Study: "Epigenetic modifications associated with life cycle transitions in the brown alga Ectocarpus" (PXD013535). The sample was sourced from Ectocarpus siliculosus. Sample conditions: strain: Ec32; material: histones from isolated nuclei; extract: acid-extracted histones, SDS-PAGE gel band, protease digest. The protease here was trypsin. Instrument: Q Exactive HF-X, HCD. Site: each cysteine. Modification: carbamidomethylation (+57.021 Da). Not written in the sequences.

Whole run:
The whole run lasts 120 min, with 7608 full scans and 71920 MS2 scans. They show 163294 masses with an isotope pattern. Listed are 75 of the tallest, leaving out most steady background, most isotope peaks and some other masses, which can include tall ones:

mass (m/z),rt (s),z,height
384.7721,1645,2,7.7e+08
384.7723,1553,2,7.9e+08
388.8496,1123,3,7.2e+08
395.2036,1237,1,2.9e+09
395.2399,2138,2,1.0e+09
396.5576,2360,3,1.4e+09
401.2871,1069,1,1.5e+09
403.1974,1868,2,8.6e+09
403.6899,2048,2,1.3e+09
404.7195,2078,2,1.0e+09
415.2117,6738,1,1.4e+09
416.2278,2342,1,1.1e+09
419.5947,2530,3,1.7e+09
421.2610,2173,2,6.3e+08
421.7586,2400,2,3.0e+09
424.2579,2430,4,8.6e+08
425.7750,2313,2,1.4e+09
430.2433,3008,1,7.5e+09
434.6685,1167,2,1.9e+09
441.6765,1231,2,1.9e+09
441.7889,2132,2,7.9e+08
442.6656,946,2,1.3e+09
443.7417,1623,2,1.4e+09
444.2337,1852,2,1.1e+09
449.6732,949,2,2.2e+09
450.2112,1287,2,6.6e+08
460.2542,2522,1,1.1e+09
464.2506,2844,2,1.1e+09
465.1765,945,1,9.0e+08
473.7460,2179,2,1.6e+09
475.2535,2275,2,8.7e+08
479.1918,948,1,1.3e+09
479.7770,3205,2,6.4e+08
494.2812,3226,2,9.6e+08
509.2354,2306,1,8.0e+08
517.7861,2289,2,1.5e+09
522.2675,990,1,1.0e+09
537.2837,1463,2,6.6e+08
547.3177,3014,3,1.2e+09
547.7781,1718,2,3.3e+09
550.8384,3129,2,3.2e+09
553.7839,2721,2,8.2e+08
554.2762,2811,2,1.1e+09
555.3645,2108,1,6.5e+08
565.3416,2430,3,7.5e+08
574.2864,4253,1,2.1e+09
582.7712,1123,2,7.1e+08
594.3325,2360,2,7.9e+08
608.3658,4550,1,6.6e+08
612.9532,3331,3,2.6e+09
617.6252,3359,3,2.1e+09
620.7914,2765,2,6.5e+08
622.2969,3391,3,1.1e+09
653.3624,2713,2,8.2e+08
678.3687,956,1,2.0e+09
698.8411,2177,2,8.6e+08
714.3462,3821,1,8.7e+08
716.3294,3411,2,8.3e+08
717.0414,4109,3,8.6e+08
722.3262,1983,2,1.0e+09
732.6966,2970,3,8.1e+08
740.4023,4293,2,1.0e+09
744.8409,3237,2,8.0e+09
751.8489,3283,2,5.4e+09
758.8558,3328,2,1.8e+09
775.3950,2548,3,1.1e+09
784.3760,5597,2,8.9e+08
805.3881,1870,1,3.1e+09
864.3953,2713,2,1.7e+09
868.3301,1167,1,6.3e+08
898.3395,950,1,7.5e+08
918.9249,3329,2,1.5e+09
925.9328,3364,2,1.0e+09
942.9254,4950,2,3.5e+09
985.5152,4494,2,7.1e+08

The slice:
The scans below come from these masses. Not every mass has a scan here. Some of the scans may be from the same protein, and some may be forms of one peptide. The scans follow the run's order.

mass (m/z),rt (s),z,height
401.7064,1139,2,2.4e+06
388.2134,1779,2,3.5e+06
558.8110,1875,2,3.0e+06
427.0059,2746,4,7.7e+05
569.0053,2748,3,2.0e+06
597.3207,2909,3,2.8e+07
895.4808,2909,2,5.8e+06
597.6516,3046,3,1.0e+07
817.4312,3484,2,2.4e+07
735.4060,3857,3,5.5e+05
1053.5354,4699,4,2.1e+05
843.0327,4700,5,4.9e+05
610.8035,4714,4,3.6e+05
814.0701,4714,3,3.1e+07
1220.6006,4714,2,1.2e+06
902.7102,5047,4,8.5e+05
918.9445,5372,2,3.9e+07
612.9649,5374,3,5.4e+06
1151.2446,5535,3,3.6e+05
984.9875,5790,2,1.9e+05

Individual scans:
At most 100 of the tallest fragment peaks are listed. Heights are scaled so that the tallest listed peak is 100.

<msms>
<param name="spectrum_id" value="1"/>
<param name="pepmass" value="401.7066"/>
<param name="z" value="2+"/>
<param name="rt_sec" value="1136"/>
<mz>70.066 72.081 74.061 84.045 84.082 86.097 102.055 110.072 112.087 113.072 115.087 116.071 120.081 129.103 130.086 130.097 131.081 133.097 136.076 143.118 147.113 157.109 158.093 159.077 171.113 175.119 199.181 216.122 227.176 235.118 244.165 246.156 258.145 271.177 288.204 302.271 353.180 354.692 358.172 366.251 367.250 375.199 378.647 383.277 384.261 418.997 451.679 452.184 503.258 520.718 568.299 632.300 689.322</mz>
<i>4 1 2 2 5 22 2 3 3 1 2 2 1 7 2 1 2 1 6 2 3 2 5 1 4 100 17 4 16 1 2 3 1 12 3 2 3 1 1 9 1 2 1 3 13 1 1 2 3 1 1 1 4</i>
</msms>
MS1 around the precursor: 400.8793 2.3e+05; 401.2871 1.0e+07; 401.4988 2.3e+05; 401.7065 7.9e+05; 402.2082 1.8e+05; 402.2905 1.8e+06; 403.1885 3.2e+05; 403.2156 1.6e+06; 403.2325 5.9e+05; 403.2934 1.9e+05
Peptide candidates: {"LGEQEAR": 0.90}
Source protein: MRPL25 domain-containing protein (Esi_0129_0075, D8LE47)
What each peak is: 84.05 [immonium E-H2O], 86.10 [immonium L/I], 102.06 [immonium E], 112.09 [immonium R-NH3], 143.12 [a2+], 157.11 [y1-H2O+], 158.09 [y1-NH3+], 171.11 [b2+], 175.12 [y1+], 246.16 [y2+], 358.17 [y3-NH3+], 375.20 [y3+], 503.26 [y4+], 632.30 [y5+], 689.32 [y6+]

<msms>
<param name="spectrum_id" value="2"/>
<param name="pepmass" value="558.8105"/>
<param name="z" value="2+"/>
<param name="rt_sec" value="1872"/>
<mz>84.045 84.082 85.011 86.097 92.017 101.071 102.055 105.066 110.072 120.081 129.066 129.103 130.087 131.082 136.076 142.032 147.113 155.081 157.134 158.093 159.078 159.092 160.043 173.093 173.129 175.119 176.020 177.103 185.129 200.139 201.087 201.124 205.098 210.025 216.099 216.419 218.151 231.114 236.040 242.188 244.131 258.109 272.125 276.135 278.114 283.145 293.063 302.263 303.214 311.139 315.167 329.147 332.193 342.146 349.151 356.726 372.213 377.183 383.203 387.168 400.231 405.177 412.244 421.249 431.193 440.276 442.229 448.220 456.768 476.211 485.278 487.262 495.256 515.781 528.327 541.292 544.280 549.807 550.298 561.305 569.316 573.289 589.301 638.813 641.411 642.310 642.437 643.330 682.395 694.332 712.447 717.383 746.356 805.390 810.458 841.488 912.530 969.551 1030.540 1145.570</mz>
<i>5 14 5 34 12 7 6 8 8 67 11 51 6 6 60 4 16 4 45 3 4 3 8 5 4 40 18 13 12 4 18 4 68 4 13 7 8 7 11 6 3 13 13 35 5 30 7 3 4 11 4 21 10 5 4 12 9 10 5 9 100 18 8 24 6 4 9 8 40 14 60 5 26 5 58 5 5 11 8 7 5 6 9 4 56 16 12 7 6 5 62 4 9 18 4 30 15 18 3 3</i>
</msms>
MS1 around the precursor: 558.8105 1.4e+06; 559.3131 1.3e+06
Peptide candidates: {"FGAEALKPQR": 0.99}
Source protein: MRPL25 domain-containing protein (Esi_0129_0075, D8LE47)
What each peak is: 84.05 [immonium E-H2O], 84.08 [immonium K-NH3], 86.10 [immonium L/I], 101.07 [immonium Q], 102.06 [immonium E], 120.08 [immonium F], 129.07 [int GA], 157.13 [int AL-CO], 158.09 [y1-NH3+], 173.09 [int AE-CO], 175.12 [y1+], 177.10 [a2+], 185.13 [int AL], 201.09 [int AE], 205.10 [b2+], 242.19 [int LK], 258.11 [int GAE], 272.13 [int AEA], 276.14 [b3+], 329.15 [int GAEA], 356.73 [y6++], 377.18 [a4+], 383.20 [y3-NH3+], 387.17 [b4-H2O+], 400.23 [y3+], 405.18 [b4+], 412.24 [y7-H2O++], 421.25 [y7++], 448.22 [a5+], 456.77 [y8++], 476.21 [b5+], 485.28 [y9++], 528.33 [y4+], 549.81 [precursor-H2O++], 550.30 [precursor-NH3++], 561.31 [a6+], 589.30 [b6+], 641.41 [y5+], 712.45 [y6+], 841.49 [y7+], 912.53 [y8+], 969.55 [y9+]

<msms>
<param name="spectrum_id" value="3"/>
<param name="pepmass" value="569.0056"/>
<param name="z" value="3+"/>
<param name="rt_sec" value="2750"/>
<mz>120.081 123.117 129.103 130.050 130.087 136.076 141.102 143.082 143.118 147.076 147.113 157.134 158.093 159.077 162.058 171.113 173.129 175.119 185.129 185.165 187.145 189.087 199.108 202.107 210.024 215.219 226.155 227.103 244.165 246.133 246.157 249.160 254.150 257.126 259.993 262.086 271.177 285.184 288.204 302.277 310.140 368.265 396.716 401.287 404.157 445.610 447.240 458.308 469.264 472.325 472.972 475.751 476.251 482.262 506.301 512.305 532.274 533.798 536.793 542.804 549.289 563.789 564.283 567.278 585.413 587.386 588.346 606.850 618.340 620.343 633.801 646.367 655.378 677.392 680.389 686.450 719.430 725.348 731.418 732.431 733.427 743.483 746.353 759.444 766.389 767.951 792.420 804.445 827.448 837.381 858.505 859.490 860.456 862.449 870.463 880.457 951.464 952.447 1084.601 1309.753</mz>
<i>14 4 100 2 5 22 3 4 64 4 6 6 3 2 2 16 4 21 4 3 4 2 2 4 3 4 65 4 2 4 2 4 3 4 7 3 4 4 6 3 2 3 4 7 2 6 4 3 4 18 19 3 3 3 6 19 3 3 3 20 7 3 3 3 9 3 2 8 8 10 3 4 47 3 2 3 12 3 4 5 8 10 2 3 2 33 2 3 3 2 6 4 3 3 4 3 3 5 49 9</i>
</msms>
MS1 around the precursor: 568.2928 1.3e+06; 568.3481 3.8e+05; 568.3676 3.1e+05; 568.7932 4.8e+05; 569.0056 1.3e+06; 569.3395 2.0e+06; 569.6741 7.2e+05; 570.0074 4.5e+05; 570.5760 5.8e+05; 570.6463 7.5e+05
Peptide candidates: {"AVPKPKPEDGTLALLR": 0.99}
Source protein: MRPL25 domain-containing protein (Esi_0129_0075, D8LE47)
What each peak is: 143.12 [a2+], 157.13 [int LA-CO], 158.09 [y1-NH3+], 159.08 [int GT], 171.11 [b2+], 175.12 [y1+], 185.13 [int LA], 199.11 [int PE-CO], 226.16 [int PK], 227.10 [int PE], 271.18 [y2-NH3+], 288.20 [y2+], 401.29 [y3+], 472.33 [y4+], 512.31 [y14+++], 533.80 [y10-H2O++], 542.80 [y10++], 567.28 [int PKPED], 585.41 [y5+], 606.85 [y11++], 646.37 [y12-H2O++], 655.38 [y12++], 686.45 [y6+], 719.43 [y13++], 743.48 [y7+], 759.44 [y14-NH3++], 767.95 [y14++], 858.51 [y8+], 1084.60 [y10+], 1309.75 [y12+]
Probably co-isolated: AANM[+15.9949]ICAVLR, 2+, precursor 567.79. Ions: 143.08 [b2+], 257.13 [b3+], 404.16 [b4+], 458.31 [y4+], 618.34 [y5+]

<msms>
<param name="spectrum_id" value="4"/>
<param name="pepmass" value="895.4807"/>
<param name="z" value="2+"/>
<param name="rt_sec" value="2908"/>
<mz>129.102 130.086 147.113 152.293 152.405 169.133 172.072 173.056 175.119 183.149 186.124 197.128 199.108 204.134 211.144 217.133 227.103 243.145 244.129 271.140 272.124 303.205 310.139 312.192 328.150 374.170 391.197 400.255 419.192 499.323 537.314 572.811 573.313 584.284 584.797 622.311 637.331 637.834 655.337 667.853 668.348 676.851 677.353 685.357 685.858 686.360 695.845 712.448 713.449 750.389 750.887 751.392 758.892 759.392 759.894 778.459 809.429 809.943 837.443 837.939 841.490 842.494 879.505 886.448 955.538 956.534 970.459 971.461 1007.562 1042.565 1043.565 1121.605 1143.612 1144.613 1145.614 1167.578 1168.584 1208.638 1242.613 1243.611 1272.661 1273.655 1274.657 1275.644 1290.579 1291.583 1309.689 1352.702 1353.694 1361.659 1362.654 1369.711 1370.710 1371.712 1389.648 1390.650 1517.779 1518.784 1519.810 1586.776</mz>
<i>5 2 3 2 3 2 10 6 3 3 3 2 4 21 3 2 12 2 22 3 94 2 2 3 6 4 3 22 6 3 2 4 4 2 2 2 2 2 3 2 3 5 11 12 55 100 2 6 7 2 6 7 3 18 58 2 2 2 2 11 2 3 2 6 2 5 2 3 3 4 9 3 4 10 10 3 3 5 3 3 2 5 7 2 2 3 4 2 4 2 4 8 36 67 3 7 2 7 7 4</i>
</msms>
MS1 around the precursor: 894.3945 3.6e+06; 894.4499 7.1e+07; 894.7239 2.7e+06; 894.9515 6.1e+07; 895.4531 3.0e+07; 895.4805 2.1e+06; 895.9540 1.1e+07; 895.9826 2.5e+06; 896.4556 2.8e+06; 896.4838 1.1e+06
Peptide candidates: {"GNVPLTSNGATGAISFKR": 0.90}
Source protein: Adhesin domain-containing protein (Esi_0024_0144, D8LJ91)
What each peak is: 172.07 [b2+], 175.12 [y1+], 243.15 [a3+], 271.14 [b3+], 537.31 [y4+], 778.46 [y7+], 809.94 [y16++], 879.51 [y8+], 1007.56 [y10+], 1121.61 [y11+], 1208.64 [y12+], 1309.69 [y13+], 1519.81 [y15+]
Probably co-isolated: DGVFPETSNEGRVPVGK, 2+, precursor 894.45. Ions: 147.11 [y1+], 173.06 [b2+], 204.13 [y2+], 272.12 [b3+], 303.21 [y3+], 400.26 [y4+], 419.19 [b4+], 499.32 [y5+], 712.45 [y7+], 841.49 [y8+], 955.54 [y9+], 1042.57 [y10+], 1143.61 [y11+], 1272.66 [y12+], 1369.71 [y13+]

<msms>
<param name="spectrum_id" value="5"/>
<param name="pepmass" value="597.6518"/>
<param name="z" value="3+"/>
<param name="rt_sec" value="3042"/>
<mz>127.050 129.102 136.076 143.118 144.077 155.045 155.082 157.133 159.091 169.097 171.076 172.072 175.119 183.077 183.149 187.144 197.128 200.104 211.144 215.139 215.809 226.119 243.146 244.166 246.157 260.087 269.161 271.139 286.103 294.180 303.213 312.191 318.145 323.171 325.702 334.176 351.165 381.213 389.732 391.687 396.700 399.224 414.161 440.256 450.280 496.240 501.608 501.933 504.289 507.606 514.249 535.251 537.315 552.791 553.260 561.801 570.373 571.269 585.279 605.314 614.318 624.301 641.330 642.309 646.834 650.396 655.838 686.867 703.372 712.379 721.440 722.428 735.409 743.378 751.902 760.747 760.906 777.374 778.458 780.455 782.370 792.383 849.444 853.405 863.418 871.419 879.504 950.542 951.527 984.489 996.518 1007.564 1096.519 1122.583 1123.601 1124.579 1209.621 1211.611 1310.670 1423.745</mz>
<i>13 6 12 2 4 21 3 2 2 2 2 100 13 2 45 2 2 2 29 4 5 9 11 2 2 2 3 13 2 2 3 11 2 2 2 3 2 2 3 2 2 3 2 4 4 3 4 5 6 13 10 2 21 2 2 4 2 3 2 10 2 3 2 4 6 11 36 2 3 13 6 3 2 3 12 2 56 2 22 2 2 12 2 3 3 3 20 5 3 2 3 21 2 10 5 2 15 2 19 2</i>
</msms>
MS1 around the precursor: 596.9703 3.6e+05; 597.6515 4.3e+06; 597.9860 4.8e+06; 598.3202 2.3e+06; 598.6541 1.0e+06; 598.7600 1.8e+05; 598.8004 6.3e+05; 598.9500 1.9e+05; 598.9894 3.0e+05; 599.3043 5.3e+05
Compared with scan 4, this peptide measures about 0.99 Da heavier. Shared peaks include scan 4's b2+, b3+, y1+, y4+, y7+, y8+ and y10+. Shifted by that mass: scan 4's y11+ to 1122.58, y12+ to 1209.62, y13+ to 1310.67.
Peptide candidates: {"GNVPLTSN[+0.9840]GATGAISFKR": 0.99}
Source protein: Adhesin domain-containing protein (Esi_0024_0144, D8LJ91)
What each peak is: 144.08 [a2+], 155.05 [b2-NH3+], 172.07 [b2+], 175.12 [y1+], 183.15 [int PL-CO], 187.14 [int LT-CO], 197.13 [int VP], 211.14 [int PL], 215.14 [int LT], 243.15 [a3+], 260.09 [int SN[+0.9840]G], 269.16 [y4++], 271.14 [b3+], 294.18 [int PLT-H2O], 303.21 [y2+], 312.19 [int PLT], 325.70 [y5++], 351.17 [b4-NH3+], 389.73 [y7++], 399.22 [int PLTS], 440.26 [y8++], 450.28 [y3+], 504.29 [y10++], 507.61 [y15+++], 514.25 [int PLTSN[+0.9840]], 537.32 [y4+], 552.79 [y11-H2O++], 561.80 [y11++], 571.27 [int PLTSN[+0.9840]G], 605.31 [y12++], 646.83 [y13-H2O++], 650.40 [y5+], 655.84 [y13++], 703.37 [y14-H2O++], 712.38 [y14++], 721.44 [y6+], 751.90 [y15-H2O++], 760.91 [y15++], 778.46 [y7+], 879.50 [y8+], 950.54 [y9+], 1007.56 [y10+], 1122.58 [y11+], 1209.62 [y12+], 1310.67 [y13+], 1423.75 [y14+]

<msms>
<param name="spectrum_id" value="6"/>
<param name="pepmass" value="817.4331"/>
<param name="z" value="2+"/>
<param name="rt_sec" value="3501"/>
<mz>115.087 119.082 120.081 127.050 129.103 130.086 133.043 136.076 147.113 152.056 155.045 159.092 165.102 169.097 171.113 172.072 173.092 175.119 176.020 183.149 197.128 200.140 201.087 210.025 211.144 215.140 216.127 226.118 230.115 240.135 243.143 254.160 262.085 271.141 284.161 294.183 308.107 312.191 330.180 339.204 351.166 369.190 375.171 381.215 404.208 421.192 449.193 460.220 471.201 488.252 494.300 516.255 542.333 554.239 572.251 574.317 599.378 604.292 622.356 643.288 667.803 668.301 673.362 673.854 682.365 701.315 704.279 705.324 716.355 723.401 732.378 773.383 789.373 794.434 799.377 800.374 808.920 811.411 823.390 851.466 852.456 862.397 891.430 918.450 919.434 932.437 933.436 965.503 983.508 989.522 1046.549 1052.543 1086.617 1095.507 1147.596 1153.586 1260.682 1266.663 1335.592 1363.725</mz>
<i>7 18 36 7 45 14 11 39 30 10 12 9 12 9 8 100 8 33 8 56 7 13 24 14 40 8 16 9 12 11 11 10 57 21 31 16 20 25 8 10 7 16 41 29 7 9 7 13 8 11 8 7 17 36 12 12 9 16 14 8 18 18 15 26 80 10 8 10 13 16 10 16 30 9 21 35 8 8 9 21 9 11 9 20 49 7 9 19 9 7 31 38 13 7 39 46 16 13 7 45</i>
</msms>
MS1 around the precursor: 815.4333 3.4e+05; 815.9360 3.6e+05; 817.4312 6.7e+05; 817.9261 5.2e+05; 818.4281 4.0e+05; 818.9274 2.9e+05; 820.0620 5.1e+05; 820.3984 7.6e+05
Compared with scan 4, the neutral mass is about 156.10 Da lighter. Shared peaks include that scan's b2+ and b3+. Moved by the same mass: scan 4's y4+ to 381.22 (y3+ here), y7+ to 622.36 (y6+ here), y8+ to 723.40 (y7+ here), y10+ to 851.47 (y9+ here), y11+ to 965.50 (y10+ here).
Peptide candidates: {"GNVPLTSNGATGAISFK": 0.99}
Source protein: Adhesin domain-containing protein (Esi_0024_0144, D8LJ91)
What each peak is: 120.08 [immonium F], 129.10 [y1-H2O+], 130.09 [y1-NH3+], 147.11 [y1+], 155.05 [b2-NH3+], 172.07 [b2+], 230.12 [int GAT], 243.14 [a3+], 271.14 [b3+], 294.18 [y2+], 312.19 [int PLT], 351.17 [b4-NH3+], 381.22 [y3+], 494.30 [y4+], 622.36 [y6+], 673.36 [y14-H2O++], 673.85 [y14-NH3++], 682.37 [y14++], 723.40 [y7+], 794.43 [y8+], 808.92 [precursor-NH3++], 823.39 [b9-NH3+], 851.47 [y9+], 965.50 [y10+], 1052.54 [y11+], 1153.59 [y12+], 1266.66 [y13+], 1363.73 [y14+]

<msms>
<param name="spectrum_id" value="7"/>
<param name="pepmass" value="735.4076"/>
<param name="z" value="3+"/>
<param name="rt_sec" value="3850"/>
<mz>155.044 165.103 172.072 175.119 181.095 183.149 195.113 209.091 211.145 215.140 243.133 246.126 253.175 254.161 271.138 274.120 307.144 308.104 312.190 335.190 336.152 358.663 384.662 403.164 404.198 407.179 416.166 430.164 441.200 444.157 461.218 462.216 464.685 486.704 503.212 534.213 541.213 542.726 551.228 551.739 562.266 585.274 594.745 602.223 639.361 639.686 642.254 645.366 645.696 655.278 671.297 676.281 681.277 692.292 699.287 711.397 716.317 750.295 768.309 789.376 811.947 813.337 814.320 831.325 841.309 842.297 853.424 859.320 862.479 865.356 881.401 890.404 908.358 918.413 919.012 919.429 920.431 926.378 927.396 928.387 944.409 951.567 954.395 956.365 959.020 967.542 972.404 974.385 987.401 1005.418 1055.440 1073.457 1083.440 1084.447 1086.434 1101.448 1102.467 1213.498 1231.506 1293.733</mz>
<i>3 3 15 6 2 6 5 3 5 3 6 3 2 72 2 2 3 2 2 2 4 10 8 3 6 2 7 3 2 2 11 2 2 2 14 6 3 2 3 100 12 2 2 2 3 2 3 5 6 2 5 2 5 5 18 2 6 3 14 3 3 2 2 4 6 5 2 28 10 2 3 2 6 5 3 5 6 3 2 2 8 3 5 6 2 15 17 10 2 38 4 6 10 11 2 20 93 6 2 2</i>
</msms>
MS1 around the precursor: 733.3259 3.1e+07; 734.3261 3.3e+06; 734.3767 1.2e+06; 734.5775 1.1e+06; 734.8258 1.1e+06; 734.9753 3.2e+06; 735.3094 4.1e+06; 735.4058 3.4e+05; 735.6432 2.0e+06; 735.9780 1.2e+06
Compared with scan 4, the neutral mass is about 414.25 Da heavier. Shared peaks include that scan's b2+ and b3+. Moved by the same mass: that scan's y4+ to 951.57 (y8+ here), y8+ to 1293.73 (y12+ here).
Peptide candidates: {"GNVPLTSNGATGAISFKRSITL": 0.90}
Source protein: Adhesin domain-containing protein (Esi_0024_0144, D8LJ91)
What each peak is: 155.04 [b2-NH3+], 172.07 [b2+], 215.14 [y2-H2O+], 271.14 [b3+], 645.37 [y19+++], 645.70 [y19+++ isotope], 711.40 [y14++], 811.95 [y16++], 862.48 [y17++], 919.01 [y18++], 951.57 [y8+], 959.02 [y19-NH3++], 967.54 [y19++], 1293.73 [y12+]

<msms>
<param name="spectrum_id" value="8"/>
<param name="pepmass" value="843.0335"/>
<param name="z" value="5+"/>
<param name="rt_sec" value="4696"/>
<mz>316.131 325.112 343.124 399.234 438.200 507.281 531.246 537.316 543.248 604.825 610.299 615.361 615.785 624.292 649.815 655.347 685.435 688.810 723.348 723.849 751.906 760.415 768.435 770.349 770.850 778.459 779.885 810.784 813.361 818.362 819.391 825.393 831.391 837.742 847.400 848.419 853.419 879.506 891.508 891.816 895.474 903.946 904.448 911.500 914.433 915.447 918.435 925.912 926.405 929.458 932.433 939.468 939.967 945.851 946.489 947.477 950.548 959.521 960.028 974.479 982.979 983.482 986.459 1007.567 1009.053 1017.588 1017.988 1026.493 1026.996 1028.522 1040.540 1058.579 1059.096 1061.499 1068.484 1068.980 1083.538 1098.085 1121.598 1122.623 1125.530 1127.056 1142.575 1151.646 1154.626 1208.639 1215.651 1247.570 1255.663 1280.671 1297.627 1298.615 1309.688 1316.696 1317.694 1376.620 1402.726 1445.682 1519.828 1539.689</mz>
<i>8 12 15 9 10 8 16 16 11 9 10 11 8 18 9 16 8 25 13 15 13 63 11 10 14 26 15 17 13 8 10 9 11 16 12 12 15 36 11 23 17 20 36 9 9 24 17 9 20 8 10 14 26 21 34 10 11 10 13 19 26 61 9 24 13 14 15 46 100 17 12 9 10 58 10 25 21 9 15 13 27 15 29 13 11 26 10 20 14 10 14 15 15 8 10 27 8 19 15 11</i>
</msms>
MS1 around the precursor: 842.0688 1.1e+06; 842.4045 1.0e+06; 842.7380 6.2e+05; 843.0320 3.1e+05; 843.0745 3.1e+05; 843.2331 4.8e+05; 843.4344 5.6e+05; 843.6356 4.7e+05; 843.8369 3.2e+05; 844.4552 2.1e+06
Relative to scan 4, this peptide measures about 2421.18 Da heavier. Shared peaks include that scan's y4+, y7+, y8+, y10+, y11+, y12+, y13+ and y15+.
Peptide candidates: {"FTAQRENVDWEYLEGAWVVKGNVPLTSNGATGAISFKR": 0.99}
Source protein: Adhesin domain-containing protein (Esi_0024_0144, D8LJ91)
What each peak is: 399.23 [int VKGN], 507.28 [y15+++], 531.25 [b9++], 537.32 [y4+], 604.83 [y12++], 615.79 [b10-NH3++], 624.29 [b10++], 655.35 [y13++], 688.81 [b11++], 751.91 [y15-NH3++], 760.42 [y15++], 770.35 [b12++], 770.85 [b12++ isotope], 778.46 [y7+], 810.78 [y24+++], 818.36 [b13-NH3++], 847.40 [b7+], 879.51 [y8+], 895.47 [y18++], 929.46 [b8-NH3+], 945.85 [y27+++], 946.49 [b8+], 950.55 [y9+], 959.52 [y19++], 960.03 [y19++ isotope], 1007.57 [y10+], 1009.05 [y20++], 1058.58 [y21++], 1061.50 [b9+], 1121.60 [y11+], 1151.65 [y22++], 1208.64 [y12+], 1215.65 [y24++], 1247.57 [b10+], 1309.69 [y13+], 1376.62 [b11+], 1519.83 [y15+], 1539.69 [b12+]

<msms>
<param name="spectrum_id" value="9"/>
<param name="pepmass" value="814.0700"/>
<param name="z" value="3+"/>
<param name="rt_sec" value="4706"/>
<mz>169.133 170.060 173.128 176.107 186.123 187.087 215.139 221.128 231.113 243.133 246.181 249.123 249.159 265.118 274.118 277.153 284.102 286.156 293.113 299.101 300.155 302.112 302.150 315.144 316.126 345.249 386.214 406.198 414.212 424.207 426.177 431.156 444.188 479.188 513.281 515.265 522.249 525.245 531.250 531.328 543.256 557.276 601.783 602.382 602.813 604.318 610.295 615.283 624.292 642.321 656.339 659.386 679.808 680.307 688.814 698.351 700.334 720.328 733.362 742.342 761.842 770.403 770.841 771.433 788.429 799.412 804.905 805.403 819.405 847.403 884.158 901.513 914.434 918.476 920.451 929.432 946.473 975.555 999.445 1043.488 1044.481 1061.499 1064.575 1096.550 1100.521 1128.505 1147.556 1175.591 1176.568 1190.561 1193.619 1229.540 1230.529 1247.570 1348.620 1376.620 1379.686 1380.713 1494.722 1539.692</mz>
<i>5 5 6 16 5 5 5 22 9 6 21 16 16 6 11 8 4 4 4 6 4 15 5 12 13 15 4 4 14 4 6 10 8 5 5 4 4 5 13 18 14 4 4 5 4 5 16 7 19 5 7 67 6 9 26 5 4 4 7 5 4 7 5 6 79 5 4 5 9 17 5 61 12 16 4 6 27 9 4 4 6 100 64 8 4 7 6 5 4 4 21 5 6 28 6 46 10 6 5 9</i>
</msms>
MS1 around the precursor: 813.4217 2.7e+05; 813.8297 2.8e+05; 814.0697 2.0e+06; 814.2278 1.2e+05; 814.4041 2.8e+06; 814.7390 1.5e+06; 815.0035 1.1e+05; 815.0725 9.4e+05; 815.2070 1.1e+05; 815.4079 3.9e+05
Compared with scan 8, this peptide measures about 1770.94 Da lighter. Shared peaks include that scan's b8+, b9+, b9++, b10+, b10++, b11+, b11++ and b12+.
Peptide candidates: {"FTAQRENVDWEYLEGAWVVK": 0.99}
Source protein: Adhesin domain-containing protein (Esi_0024_0144, D8LJ91)
What each peak is: 173.13 [y3++], 215.14 [int LE-CO], 221.13 [a2+], 231.11 [b2-H2O+], 243.13 [int LE], 246.18 [y2+], 249.12 [b2+], 249.16 [int YL-CO], 265.12 [int EY-CO], 274.12 [int DW-CO], 277.15 [int YL], 286.16 [int WV], 293.11 [int EY], 300.16 [int LEG], 302.11 [int DW], 302.15 [b3-H2O+], 315.14 [int GAW], 316.13 [int WE], 345.25 [y3+], 406.20 [int EYL], 414.21 [int GAWV], 424.21 [b7++], 431.16 [int DWE], 444.19 [int EGAW], 479.19 [int WEY], 522.25 [b9-H2O++], 531.25 [b9++], 531.33 [y4+], 604.32 [b5+], 615.28 [b10-H2O++], 624.29 [b10++], 659.39 [y6+], 679.81 [b11-H2O++], 680.31 [b11-NH3++], 688.81 [b11++], 733.36 [b6+], 788.43 [y7+], 819.41 [a7+], 847.40 [b7+], 901.51 [y8+], 918.48 [a8+], 946.47 [b8+], 1043.49 [b9-H2O+], 1044.48 [b9-NH3+], 1061.50 [b9+], 1064.58 [y9+], 1096.55 [y18++], 1193.62 [y10+], 1247.57 [b10+], 1348.62 [a11+], 1376.62 [b11+], 1379.69 [y11+], 1494.72 [y12+], 1539.69 [b12+]

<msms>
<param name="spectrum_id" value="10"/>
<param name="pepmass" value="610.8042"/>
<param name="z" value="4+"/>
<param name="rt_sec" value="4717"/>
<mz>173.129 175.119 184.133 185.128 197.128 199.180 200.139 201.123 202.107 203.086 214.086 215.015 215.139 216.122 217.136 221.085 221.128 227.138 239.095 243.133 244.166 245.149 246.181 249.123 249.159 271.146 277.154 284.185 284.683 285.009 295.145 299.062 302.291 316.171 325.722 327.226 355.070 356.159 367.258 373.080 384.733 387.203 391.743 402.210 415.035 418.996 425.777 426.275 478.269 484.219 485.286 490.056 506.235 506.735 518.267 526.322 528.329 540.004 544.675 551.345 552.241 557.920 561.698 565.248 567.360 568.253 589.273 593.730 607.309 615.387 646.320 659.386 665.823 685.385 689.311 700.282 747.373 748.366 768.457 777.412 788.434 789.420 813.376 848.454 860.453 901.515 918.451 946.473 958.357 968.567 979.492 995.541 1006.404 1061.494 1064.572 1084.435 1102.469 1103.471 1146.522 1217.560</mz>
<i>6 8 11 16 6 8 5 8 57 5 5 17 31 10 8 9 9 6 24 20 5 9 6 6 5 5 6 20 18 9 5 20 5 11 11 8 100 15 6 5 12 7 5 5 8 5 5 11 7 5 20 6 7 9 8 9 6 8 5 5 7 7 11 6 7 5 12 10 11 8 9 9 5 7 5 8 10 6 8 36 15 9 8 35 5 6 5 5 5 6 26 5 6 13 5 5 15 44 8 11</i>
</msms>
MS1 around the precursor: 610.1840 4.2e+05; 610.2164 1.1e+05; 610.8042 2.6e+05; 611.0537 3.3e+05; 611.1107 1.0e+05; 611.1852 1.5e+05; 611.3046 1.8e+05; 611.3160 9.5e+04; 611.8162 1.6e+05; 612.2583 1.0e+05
Same neutral mass as scan 9, at another charge and at about the same time. The peaks in common include scan 9's b8+, b9+, y2+, y3++, y6+, y7+, y8+ and y9+.
Peptide candidates: {"FTAQRENVDWEYLEGAWVVK": 0.90}
Source protein: Adhesin domain-containing protein (Esi_0024_0144, D8LJ91)
What each peak is: 173.13 [y3++], 221.13 [a2+], 246.18 [y2+], 249.12 [b2+], 659.39 [y6+], 788.43 [y7+], 901.52 [y8+], 946.47 [b8+], 1061.49 [b9+], 1064.57 [y9+]

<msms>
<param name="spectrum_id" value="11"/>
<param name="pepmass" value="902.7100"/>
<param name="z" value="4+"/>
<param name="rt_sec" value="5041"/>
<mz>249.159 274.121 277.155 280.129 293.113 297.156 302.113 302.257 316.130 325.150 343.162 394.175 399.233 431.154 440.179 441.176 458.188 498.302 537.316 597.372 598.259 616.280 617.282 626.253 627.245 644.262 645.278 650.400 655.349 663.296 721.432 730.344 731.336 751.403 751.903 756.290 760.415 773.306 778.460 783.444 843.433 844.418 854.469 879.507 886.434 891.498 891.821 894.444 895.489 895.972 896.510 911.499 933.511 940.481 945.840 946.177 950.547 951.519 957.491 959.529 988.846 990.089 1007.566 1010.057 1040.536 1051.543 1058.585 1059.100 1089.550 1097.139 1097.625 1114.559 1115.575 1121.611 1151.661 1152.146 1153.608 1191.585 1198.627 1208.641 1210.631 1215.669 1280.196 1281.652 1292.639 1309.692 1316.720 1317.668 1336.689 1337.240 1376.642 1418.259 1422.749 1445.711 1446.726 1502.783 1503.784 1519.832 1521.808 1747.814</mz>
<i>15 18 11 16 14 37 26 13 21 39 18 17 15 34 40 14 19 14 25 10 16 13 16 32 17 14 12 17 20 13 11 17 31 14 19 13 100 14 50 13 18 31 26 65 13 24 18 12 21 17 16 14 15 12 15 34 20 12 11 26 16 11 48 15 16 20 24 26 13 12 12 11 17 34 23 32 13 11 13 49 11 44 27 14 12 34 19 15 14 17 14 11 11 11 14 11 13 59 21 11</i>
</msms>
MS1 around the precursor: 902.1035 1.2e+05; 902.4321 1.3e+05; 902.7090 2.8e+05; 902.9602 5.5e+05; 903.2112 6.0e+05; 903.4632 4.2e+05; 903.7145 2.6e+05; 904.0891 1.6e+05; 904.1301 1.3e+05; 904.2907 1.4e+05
Compared with scan 8, this peptide measures about 603.32 Da lighter. Shared peaks include scan 8's y13++, y15+, y15++, y18++, y19++, y21++, y24++ and y27+++. Shifted by that mass: that scan's b8+ to 343.16 (b3+ here), b9+ to 458.19 (b4+ here), b10+ to 644.26 (b5+ here), b11+ to 773.31 (b6+ here).
Peptide candidates: {"ENVDWEYLEGAWVVKGNVPLTSNGATGAISFKR": 0.99}
Source protein: Adhesin domain-containing protein (Esi_0024_0144, D8LJ91)
What each peak is: 249.16 [int YL-CO], 274.12 [int DW-CO], 277.16 [int YL], 293.11 [int EY], 302.11 [int DW], 316.13 [int WE], 325.15 [b3-H2O+], 343.16 [b3+], 399.23 [int VKGN], 440.18 [b4-H2O+], 458.19 [b4+], 537.32 [y4+], 626.25 [b5-H2O+], 627.25 [b5-NH3+], 644.26 [b5+], 650.40 [y5+], 655.35 [y13++], 721.43 [y6+], 751.40 [y15-H2O++], 751.90 [y15-NH3++], 756.29 [b6-NH3+], 760.42 [y15++], 773.31 [b6+], 778.46 [y7+], 879.51 [y8+], 891.50 [y26+++], 895.49 [y18++], 933.51 [y9-NH3+], 945.84 [y27+++], 946.18 [y27+++ isotope], 950.55 [y9+], 959.53 [y19++], 988.85 [y28+++], 1007.57 [y10+], 1058.59 [y21++], 1121.61 [y11+], 1191.59 [b21-H2O++], 1208.64 [y12+], 1215.67 [y24++], 1280.20 [y25++], 1309.69 [y13+], 1418.26 [y27++], 1422.75 [y14+], 1502.78 [y15-NH3+], 1503.78 [y15-NH3+ isotope], 1519.83 [y15+]

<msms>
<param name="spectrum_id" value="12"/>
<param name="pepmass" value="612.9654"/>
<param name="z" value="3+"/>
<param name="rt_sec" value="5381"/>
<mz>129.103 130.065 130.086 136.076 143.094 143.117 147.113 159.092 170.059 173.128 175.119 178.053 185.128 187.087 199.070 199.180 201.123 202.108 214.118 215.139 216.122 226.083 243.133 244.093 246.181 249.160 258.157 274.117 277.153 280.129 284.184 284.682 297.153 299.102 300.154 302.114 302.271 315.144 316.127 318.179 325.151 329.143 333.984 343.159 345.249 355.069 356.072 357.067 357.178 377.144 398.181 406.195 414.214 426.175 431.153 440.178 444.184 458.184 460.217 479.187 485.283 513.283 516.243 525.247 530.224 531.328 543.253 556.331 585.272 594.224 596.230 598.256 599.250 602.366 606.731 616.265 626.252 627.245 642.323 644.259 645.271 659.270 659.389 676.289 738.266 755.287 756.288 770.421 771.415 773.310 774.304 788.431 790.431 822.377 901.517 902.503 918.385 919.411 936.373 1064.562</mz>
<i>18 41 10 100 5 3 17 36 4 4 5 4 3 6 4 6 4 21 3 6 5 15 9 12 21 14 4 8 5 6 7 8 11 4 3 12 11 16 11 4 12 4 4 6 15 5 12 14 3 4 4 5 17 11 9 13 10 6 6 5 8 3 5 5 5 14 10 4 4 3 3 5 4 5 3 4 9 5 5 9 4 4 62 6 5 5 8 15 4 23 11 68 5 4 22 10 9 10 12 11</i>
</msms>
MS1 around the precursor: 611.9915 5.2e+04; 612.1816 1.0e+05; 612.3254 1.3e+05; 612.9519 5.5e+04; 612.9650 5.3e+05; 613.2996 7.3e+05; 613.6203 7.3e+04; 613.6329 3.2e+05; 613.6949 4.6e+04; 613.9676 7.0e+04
Against scan 10, this peptide measures about 603.31 Da lighter. Recurring here: that scan's y2+, y3++, y6+, y7+ and y8+. Moved by the same mass: scan 10's b8+ to 343.16 (b3+ here), b9+ to 458.18 (b4+ here).
Peptide candidates: {"ENVDWEYLEGAWVVK": 0.99}
Source protein: Adhesin domain-containing protein (Esi_0024_0144, D8LJ91)
What each peak is: 129.10 [y1-H2O+], 130.09 [y1-NH3+], 136.08 [immonium Y], 147.11 [y1+], 159.09 [immonium W], 173.13 [y3++], 214.12 [int NV], 215.14 [int LE-CO], 226.08 [b2-H2O+], 243.13 [int LE], 244.09 [b2+], 246.18 [y2+], 249.16 [int YL-CO], 274.12 [int DW-CO], 277.15 [int YL], 300.15 [int LEG], 302.11 [int DW], 315.14 [int GAW], 316.13 [int WE], 325.15 [b3-H2O+], 329.14 [int NVD], 343.16 [b3+], 345.25 [y3+], 406.20 [int EYL], 414.21 [int GAWV], 431.15 [int DWE], 440.18 [b4-H2O+], 458.18 [b4+], 530.22 [int VDWE], 531.33 [y4+], 602.37 [y5+], 626.25 [b5-H2O+], 627.25 [b5-NH3+], 644.26 [b5+], 659.39 [y6+], 756.29 [b6-NH3+], 770.42 [y7-H2O+], 773.31 [b6+], 788.43 [y7+], 901.52 [y8+], 936.37 [b7+]

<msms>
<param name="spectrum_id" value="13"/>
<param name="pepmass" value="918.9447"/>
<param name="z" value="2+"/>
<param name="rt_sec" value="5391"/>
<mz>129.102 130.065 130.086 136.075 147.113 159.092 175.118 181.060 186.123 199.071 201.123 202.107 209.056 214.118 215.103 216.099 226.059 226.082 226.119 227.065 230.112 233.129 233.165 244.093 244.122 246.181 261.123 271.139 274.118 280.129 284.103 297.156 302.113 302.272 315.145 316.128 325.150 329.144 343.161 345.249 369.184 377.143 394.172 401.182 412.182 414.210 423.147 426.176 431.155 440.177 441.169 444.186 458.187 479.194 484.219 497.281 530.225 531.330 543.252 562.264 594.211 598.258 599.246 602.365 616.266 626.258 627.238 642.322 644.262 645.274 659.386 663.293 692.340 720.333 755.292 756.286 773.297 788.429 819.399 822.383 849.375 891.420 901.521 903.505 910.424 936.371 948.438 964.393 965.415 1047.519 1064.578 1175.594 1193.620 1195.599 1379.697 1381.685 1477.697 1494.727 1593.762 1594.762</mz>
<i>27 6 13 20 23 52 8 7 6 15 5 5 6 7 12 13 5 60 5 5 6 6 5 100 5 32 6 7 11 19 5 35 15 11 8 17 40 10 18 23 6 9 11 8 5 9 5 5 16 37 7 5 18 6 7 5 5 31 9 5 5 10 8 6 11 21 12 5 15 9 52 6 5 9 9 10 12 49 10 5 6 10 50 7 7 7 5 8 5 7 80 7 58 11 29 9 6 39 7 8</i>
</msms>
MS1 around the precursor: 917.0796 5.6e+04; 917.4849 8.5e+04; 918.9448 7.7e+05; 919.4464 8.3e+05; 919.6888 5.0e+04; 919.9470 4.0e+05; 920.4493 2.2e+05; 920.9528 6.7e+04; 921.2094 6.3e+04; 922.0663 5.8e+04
Same neutral mass as scan 12, in a different charge state and at about the same time. Shared peaks include that scan's y1+, y2+, y3+, y4+, y5+, y6+, y7+ and y8+.
Peptide candidates: {"ENVDWEYLEGAWVVK": 0.99}
Source protein: Adhesin domain-containing protein (Esi_0024_0144, D8LJ91)
What each peak is: 129.10 [y1-H2O+], 130.09 [y1-NH3+], 136.08 [immonium Y], 147.11 [y1+], 159.09 [immonium W], 186.12 [int NV-CO], 214.12 [int NV], 215.10 [int VD], 216.10 [a2+], 226.08 [b2-H2O+], 227.07 [b2-NH3+], 244.09 [b2+], 246.18 [y2+], 274.12 [int DW-CO], 302.11 [int DW], 315.15 [int GAW], 316.13 [int WE], 325.15 [b3-H2O+], 329.14 [int NVD], 343.16 [b3+], 345.25 [y3+], 401.18 [int VDW], 414.21 [int GAWV], 431.16 [int DWE], 440.18 [b4-H2O+], 444.19 [int EGAW], 458.19 [b4+], 479.19 [int WEY], 530.23 [int VDWE], 531.33 [y4+], 602.37 [y5+], 626.26 [b5-H2O+], 627.24 [b5-NH3+], 644.26 [b5+], 659.39 [y6+], 755.29 [b6-H2O+], 756.29 [b6-NH3+], 788.43 [y7+], 901.52 [y8+], 910.42 [precursor-NH3++], 936.37 [b7+], 1064.58 [y9+], 1193.62 [y10+], 1379.70 [y11+], 1477.70 [y12-NH3+], 1494.73 [y12+]

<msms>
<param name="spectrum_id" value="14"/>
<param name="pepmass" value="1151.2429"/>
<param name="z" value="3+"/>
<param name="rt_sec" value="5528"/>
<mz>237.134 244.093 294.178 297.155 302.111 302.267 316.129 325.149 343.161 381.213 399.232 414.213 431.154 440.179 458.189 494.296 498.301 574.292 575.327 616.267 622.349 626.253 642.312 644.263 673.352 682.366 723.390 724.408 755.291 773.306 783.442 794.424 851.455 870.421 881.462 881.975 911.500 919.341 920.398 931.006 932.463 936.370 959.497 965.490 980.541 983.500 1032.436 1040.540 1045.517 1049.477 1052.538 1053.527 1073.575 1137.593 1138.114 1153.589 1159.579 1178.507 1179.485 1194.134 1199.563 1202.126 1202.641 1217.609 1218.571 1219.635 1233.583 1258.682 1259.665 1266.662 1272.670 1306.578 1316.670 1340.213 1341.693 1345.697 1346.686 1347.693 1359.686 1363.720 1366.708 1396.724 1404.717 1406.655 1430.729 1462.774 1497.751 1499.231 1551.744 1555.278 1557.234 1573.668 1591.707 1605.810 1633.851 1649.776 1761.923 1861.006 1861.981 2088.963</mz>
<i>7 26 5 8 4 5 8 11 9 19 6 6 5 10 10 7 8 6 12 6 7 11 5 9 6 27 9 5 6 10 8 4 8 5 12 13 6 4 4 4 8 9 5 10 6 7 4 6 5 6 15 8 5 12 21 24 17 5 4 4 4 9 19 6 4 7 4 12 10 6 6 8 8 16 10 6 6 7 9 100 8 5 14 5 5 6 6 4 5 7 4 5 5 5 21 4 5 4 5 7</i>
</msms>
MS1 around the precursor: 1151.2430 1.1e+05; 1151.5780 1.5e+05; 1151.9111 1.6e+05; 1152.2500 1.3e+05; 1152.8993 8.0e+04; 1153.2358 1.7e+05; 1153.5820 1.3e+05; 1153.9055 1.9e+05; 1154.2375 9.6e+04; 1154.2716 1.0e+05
Relative to scan 11, this peptide measures about 156.10 Da lighter. The peaks in common include that scan's b3+, b4+, b5+ and b6+. Moved by the same mass: scan 11's y4+ to 381.21 (y3+ here), y5+ to 494.30 (y4+ here), y7+ to 622.35 (y6+ here), y8+ to 723.39 (y7+ here), y9+ to 794.42 (y8+ here).
Peptide candidates: {"ENVDWEYLEGAWVVKGNVPLTSNGATGAISFK": 0.99}
Source protein: Adhesin domain-containing protein (Esi_0024_0144, D8LJ91)
What each peak is: 244.09 [b2+], 294.18 [y2+], 302.11 [int DW], 316.13 [int WE], 325.15 [b3-H2O+], 343.16 [b3+], 381.21 [y3+], 399.23 [int VKGN], 414.21 [int GAWV], 431.15 [int DWE], 440.18 [b4-H2O+], 458.19 [b4+], 494.30 [y4+], 616.27 [a5+], 622.35 [y6+], 626.25 [b5-H2O+], 644.26 [b5+], 673.35 [y14-H2O++], 682.37 [y14++], 723.39 [y7+], 755.29 [b6-H2O+], 773.31 [b6+], 794.42 [y8+], 851.46 [y9+], 881.46 [y18++], 919.34 [b7-NH3+], 931.01 [y19++], 936.37 [b7+], 965.49 [y10+], 980.54 [y20++], 1032.44 [b8-NH3+], 1049.48 [b8+], 1052.54 [y11+], 1073.58 [y21++], 1137.59 [y23++], 1153.59 [y12+], 1178.51 [b9+], 1202.13 [y24++], 1258.68 [y25++], 1266.66 [y13+], 1306.58 [b11+], 1340.21 [y26++], 1345.70 [y14-H2O+], 1346.69 [y14-NH3+], 1347.69 [y14-NH3+ isotope], 1363.72 [y14+], 1404.72 [y27++], 1406.66 [b26-H2O++], 1462.77 [y15+], 1497.75 [y28++], 1555.28 [y29++], 1573.67 [b13-H2O+], 1591.71 [b13+], 1633.85 [y17+], 1761.92 [y18+], 1861.01 [y19+], 2088.96 [b18+]

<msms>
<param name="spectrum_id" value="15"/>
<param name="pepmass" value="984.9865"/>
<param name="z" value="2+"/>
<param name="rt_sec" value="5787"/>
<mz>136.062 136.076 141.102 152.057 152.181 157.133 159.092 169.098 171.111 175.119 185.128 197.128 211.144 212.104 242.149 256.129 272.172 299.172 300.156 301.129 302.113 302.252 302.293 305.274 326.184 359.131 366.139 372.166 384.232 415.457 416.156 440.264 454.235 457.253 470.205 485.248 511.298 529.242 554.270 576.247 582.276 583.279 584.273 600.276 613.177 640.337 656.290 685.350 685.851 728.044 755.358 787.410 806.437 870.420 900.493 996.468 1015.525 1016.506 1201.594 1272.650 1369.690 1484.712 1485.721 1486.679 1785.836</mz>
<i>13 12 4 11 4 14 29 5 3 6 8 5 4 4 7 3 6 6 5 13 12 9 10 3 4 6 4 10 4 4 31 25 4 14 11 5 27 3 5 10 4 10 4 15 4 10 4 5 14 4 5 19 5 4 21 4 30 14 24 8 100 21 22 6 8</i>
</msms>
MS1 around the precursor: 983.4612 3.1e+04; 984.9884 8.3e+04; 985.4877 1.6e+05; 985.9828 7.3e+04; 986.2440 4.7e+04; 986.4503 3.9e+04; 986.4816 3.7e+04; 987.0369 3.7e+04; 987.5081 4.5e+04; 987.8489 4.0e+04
Peptide candidates: {"AIGGWDPAWDIFEAPAPR": 0.99}
Source protein: MRPL25 domain-containing protein (Esi_0129_0075, D8LE47)
What each peak is: 141.10 [int PA-CO], 157.13 [a2+], 159.09 [immonium W], 169.10 [int PA], 171.11 [int IG], 175.12 [y1+], 185.13 [b2+], 242.15 [b3+], 272.17 [y2+], 299.17 [b4+], 301.13 [int GGW], 302.11 [int WD], 326.18 [y3-NH3+], 416.16 [int GGWD], 440.26 [y4+], 457.25 [a5+], 470.21 [int WDPA], 485.25 [b5+], 511.30 [y5+], 582.28 [b6-H2O+], 600.28 [b6+], 640.34 [y6+], 685.35 [y12++], 787.41 [y7+], 900.49 [y8+], 1015.53 [y9+], 1201.59 [y10+], 1272.65 [y11+], 1369.69 [y12+], 1484.71 [y13+], 1485.72 [y13+ isotope]

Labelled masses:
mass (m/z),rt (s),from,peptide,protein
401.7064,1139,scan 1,LGEQEAR,MRPL25 domain-containing protein (D8LE47)
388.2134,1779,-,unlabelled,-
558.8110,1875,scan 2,FGAEALKPQR,MRPL25 domain-containing protein (D8LE47)
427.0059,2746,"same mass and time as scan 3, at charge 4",AVPKPKPEDGTLALLR,MRPL25 domain-containing protein (D8LE47)
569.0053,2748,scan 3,AVPKPKPEDGTLALLR,MRPL25 domain-containing protein (D8LE47)
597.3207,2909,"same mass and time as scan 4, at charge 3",GNVPLTSNGATGAISFKR,Adhesin domain-containing protein (D8LJ91)
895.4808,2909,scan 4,GNVPLTSNGATGAISFKR,Adhesin domain-containing protein (D8LJ91)
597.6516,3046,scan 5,GNVPLTSN[+0.9840]GATGAISFKR,Adhesin domain-containing protein (D8LJ91)
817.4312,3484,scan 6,GNVPLTSNGATGAISFK,Adhesin domain-containing protein (D8LJ91)
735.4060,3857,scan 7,GNVPLTSNGATGAISFKRSITL,Adhesin domain-containing protein (D8LJ91)
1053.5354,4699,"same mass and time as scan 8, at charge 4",FTAQRENVDWEYLEGAWVVKGNVPLTSNGATGAISFKR,Adhesin domain-containing protein (D8LJ91)
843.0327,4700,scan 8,FTAQRENVDWEYLEGAWVVKGNVPLTSNGATGAISFKR,Adhesin domain-containing protein (D8LJ91)
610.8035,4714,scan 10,FTAQRENVDWEYLEGAWVVK,Adhesin domain-containing protein (D8LJ91)
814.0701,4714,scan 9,FTAQRENVDWEYLEGAWVVK,Adhesin domain-containing protein (D8LJ91)
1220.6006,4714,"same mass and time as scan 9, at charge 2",FTAQRENVDWEYLEGAWVVK,Adhesin domain-containing protein (D8LJ91)
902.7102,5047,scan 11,ENVDWEYLEGAWVVKGNVPLTSNGATGAISFKR,Adhesin domain-containing protein (D8LJ91)
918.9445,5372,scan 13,ENVDWEYLEGAWVVK,Adhesin domain-containing protein (D8LJ91)
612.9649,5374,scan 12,ENVDWEYLEGAWVVK,Adhesin domain-containing protein (D8LJ91)
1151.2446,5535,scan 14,ENVDWEYLEGAWVVKGNVPLTSNGATGAISFK,Adhesin domain-containing protein (D8LJ91)
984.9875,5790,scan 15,AIGGWDPAWDIFEAPAPR,MRPL25 domain-containing protein (D8LE47)

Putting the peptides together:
- Scans 1, 2, 3 and 15: 4 peptides of MRPL25 domain-containing protein (Esi_0129_0075, D8LE47). These scans cover residues 7-16, 58-75, 100-106 and 115-130 of its 141 residues.
- Scans 4, 5, 6, 7, 8, 9, 10, 11, 12, 13 and 14: 8 peptides of Adhesin domain-containing protein (Esi_0024_0144, D8LJ91). These scans cover residues 251-292 of its 292 residues.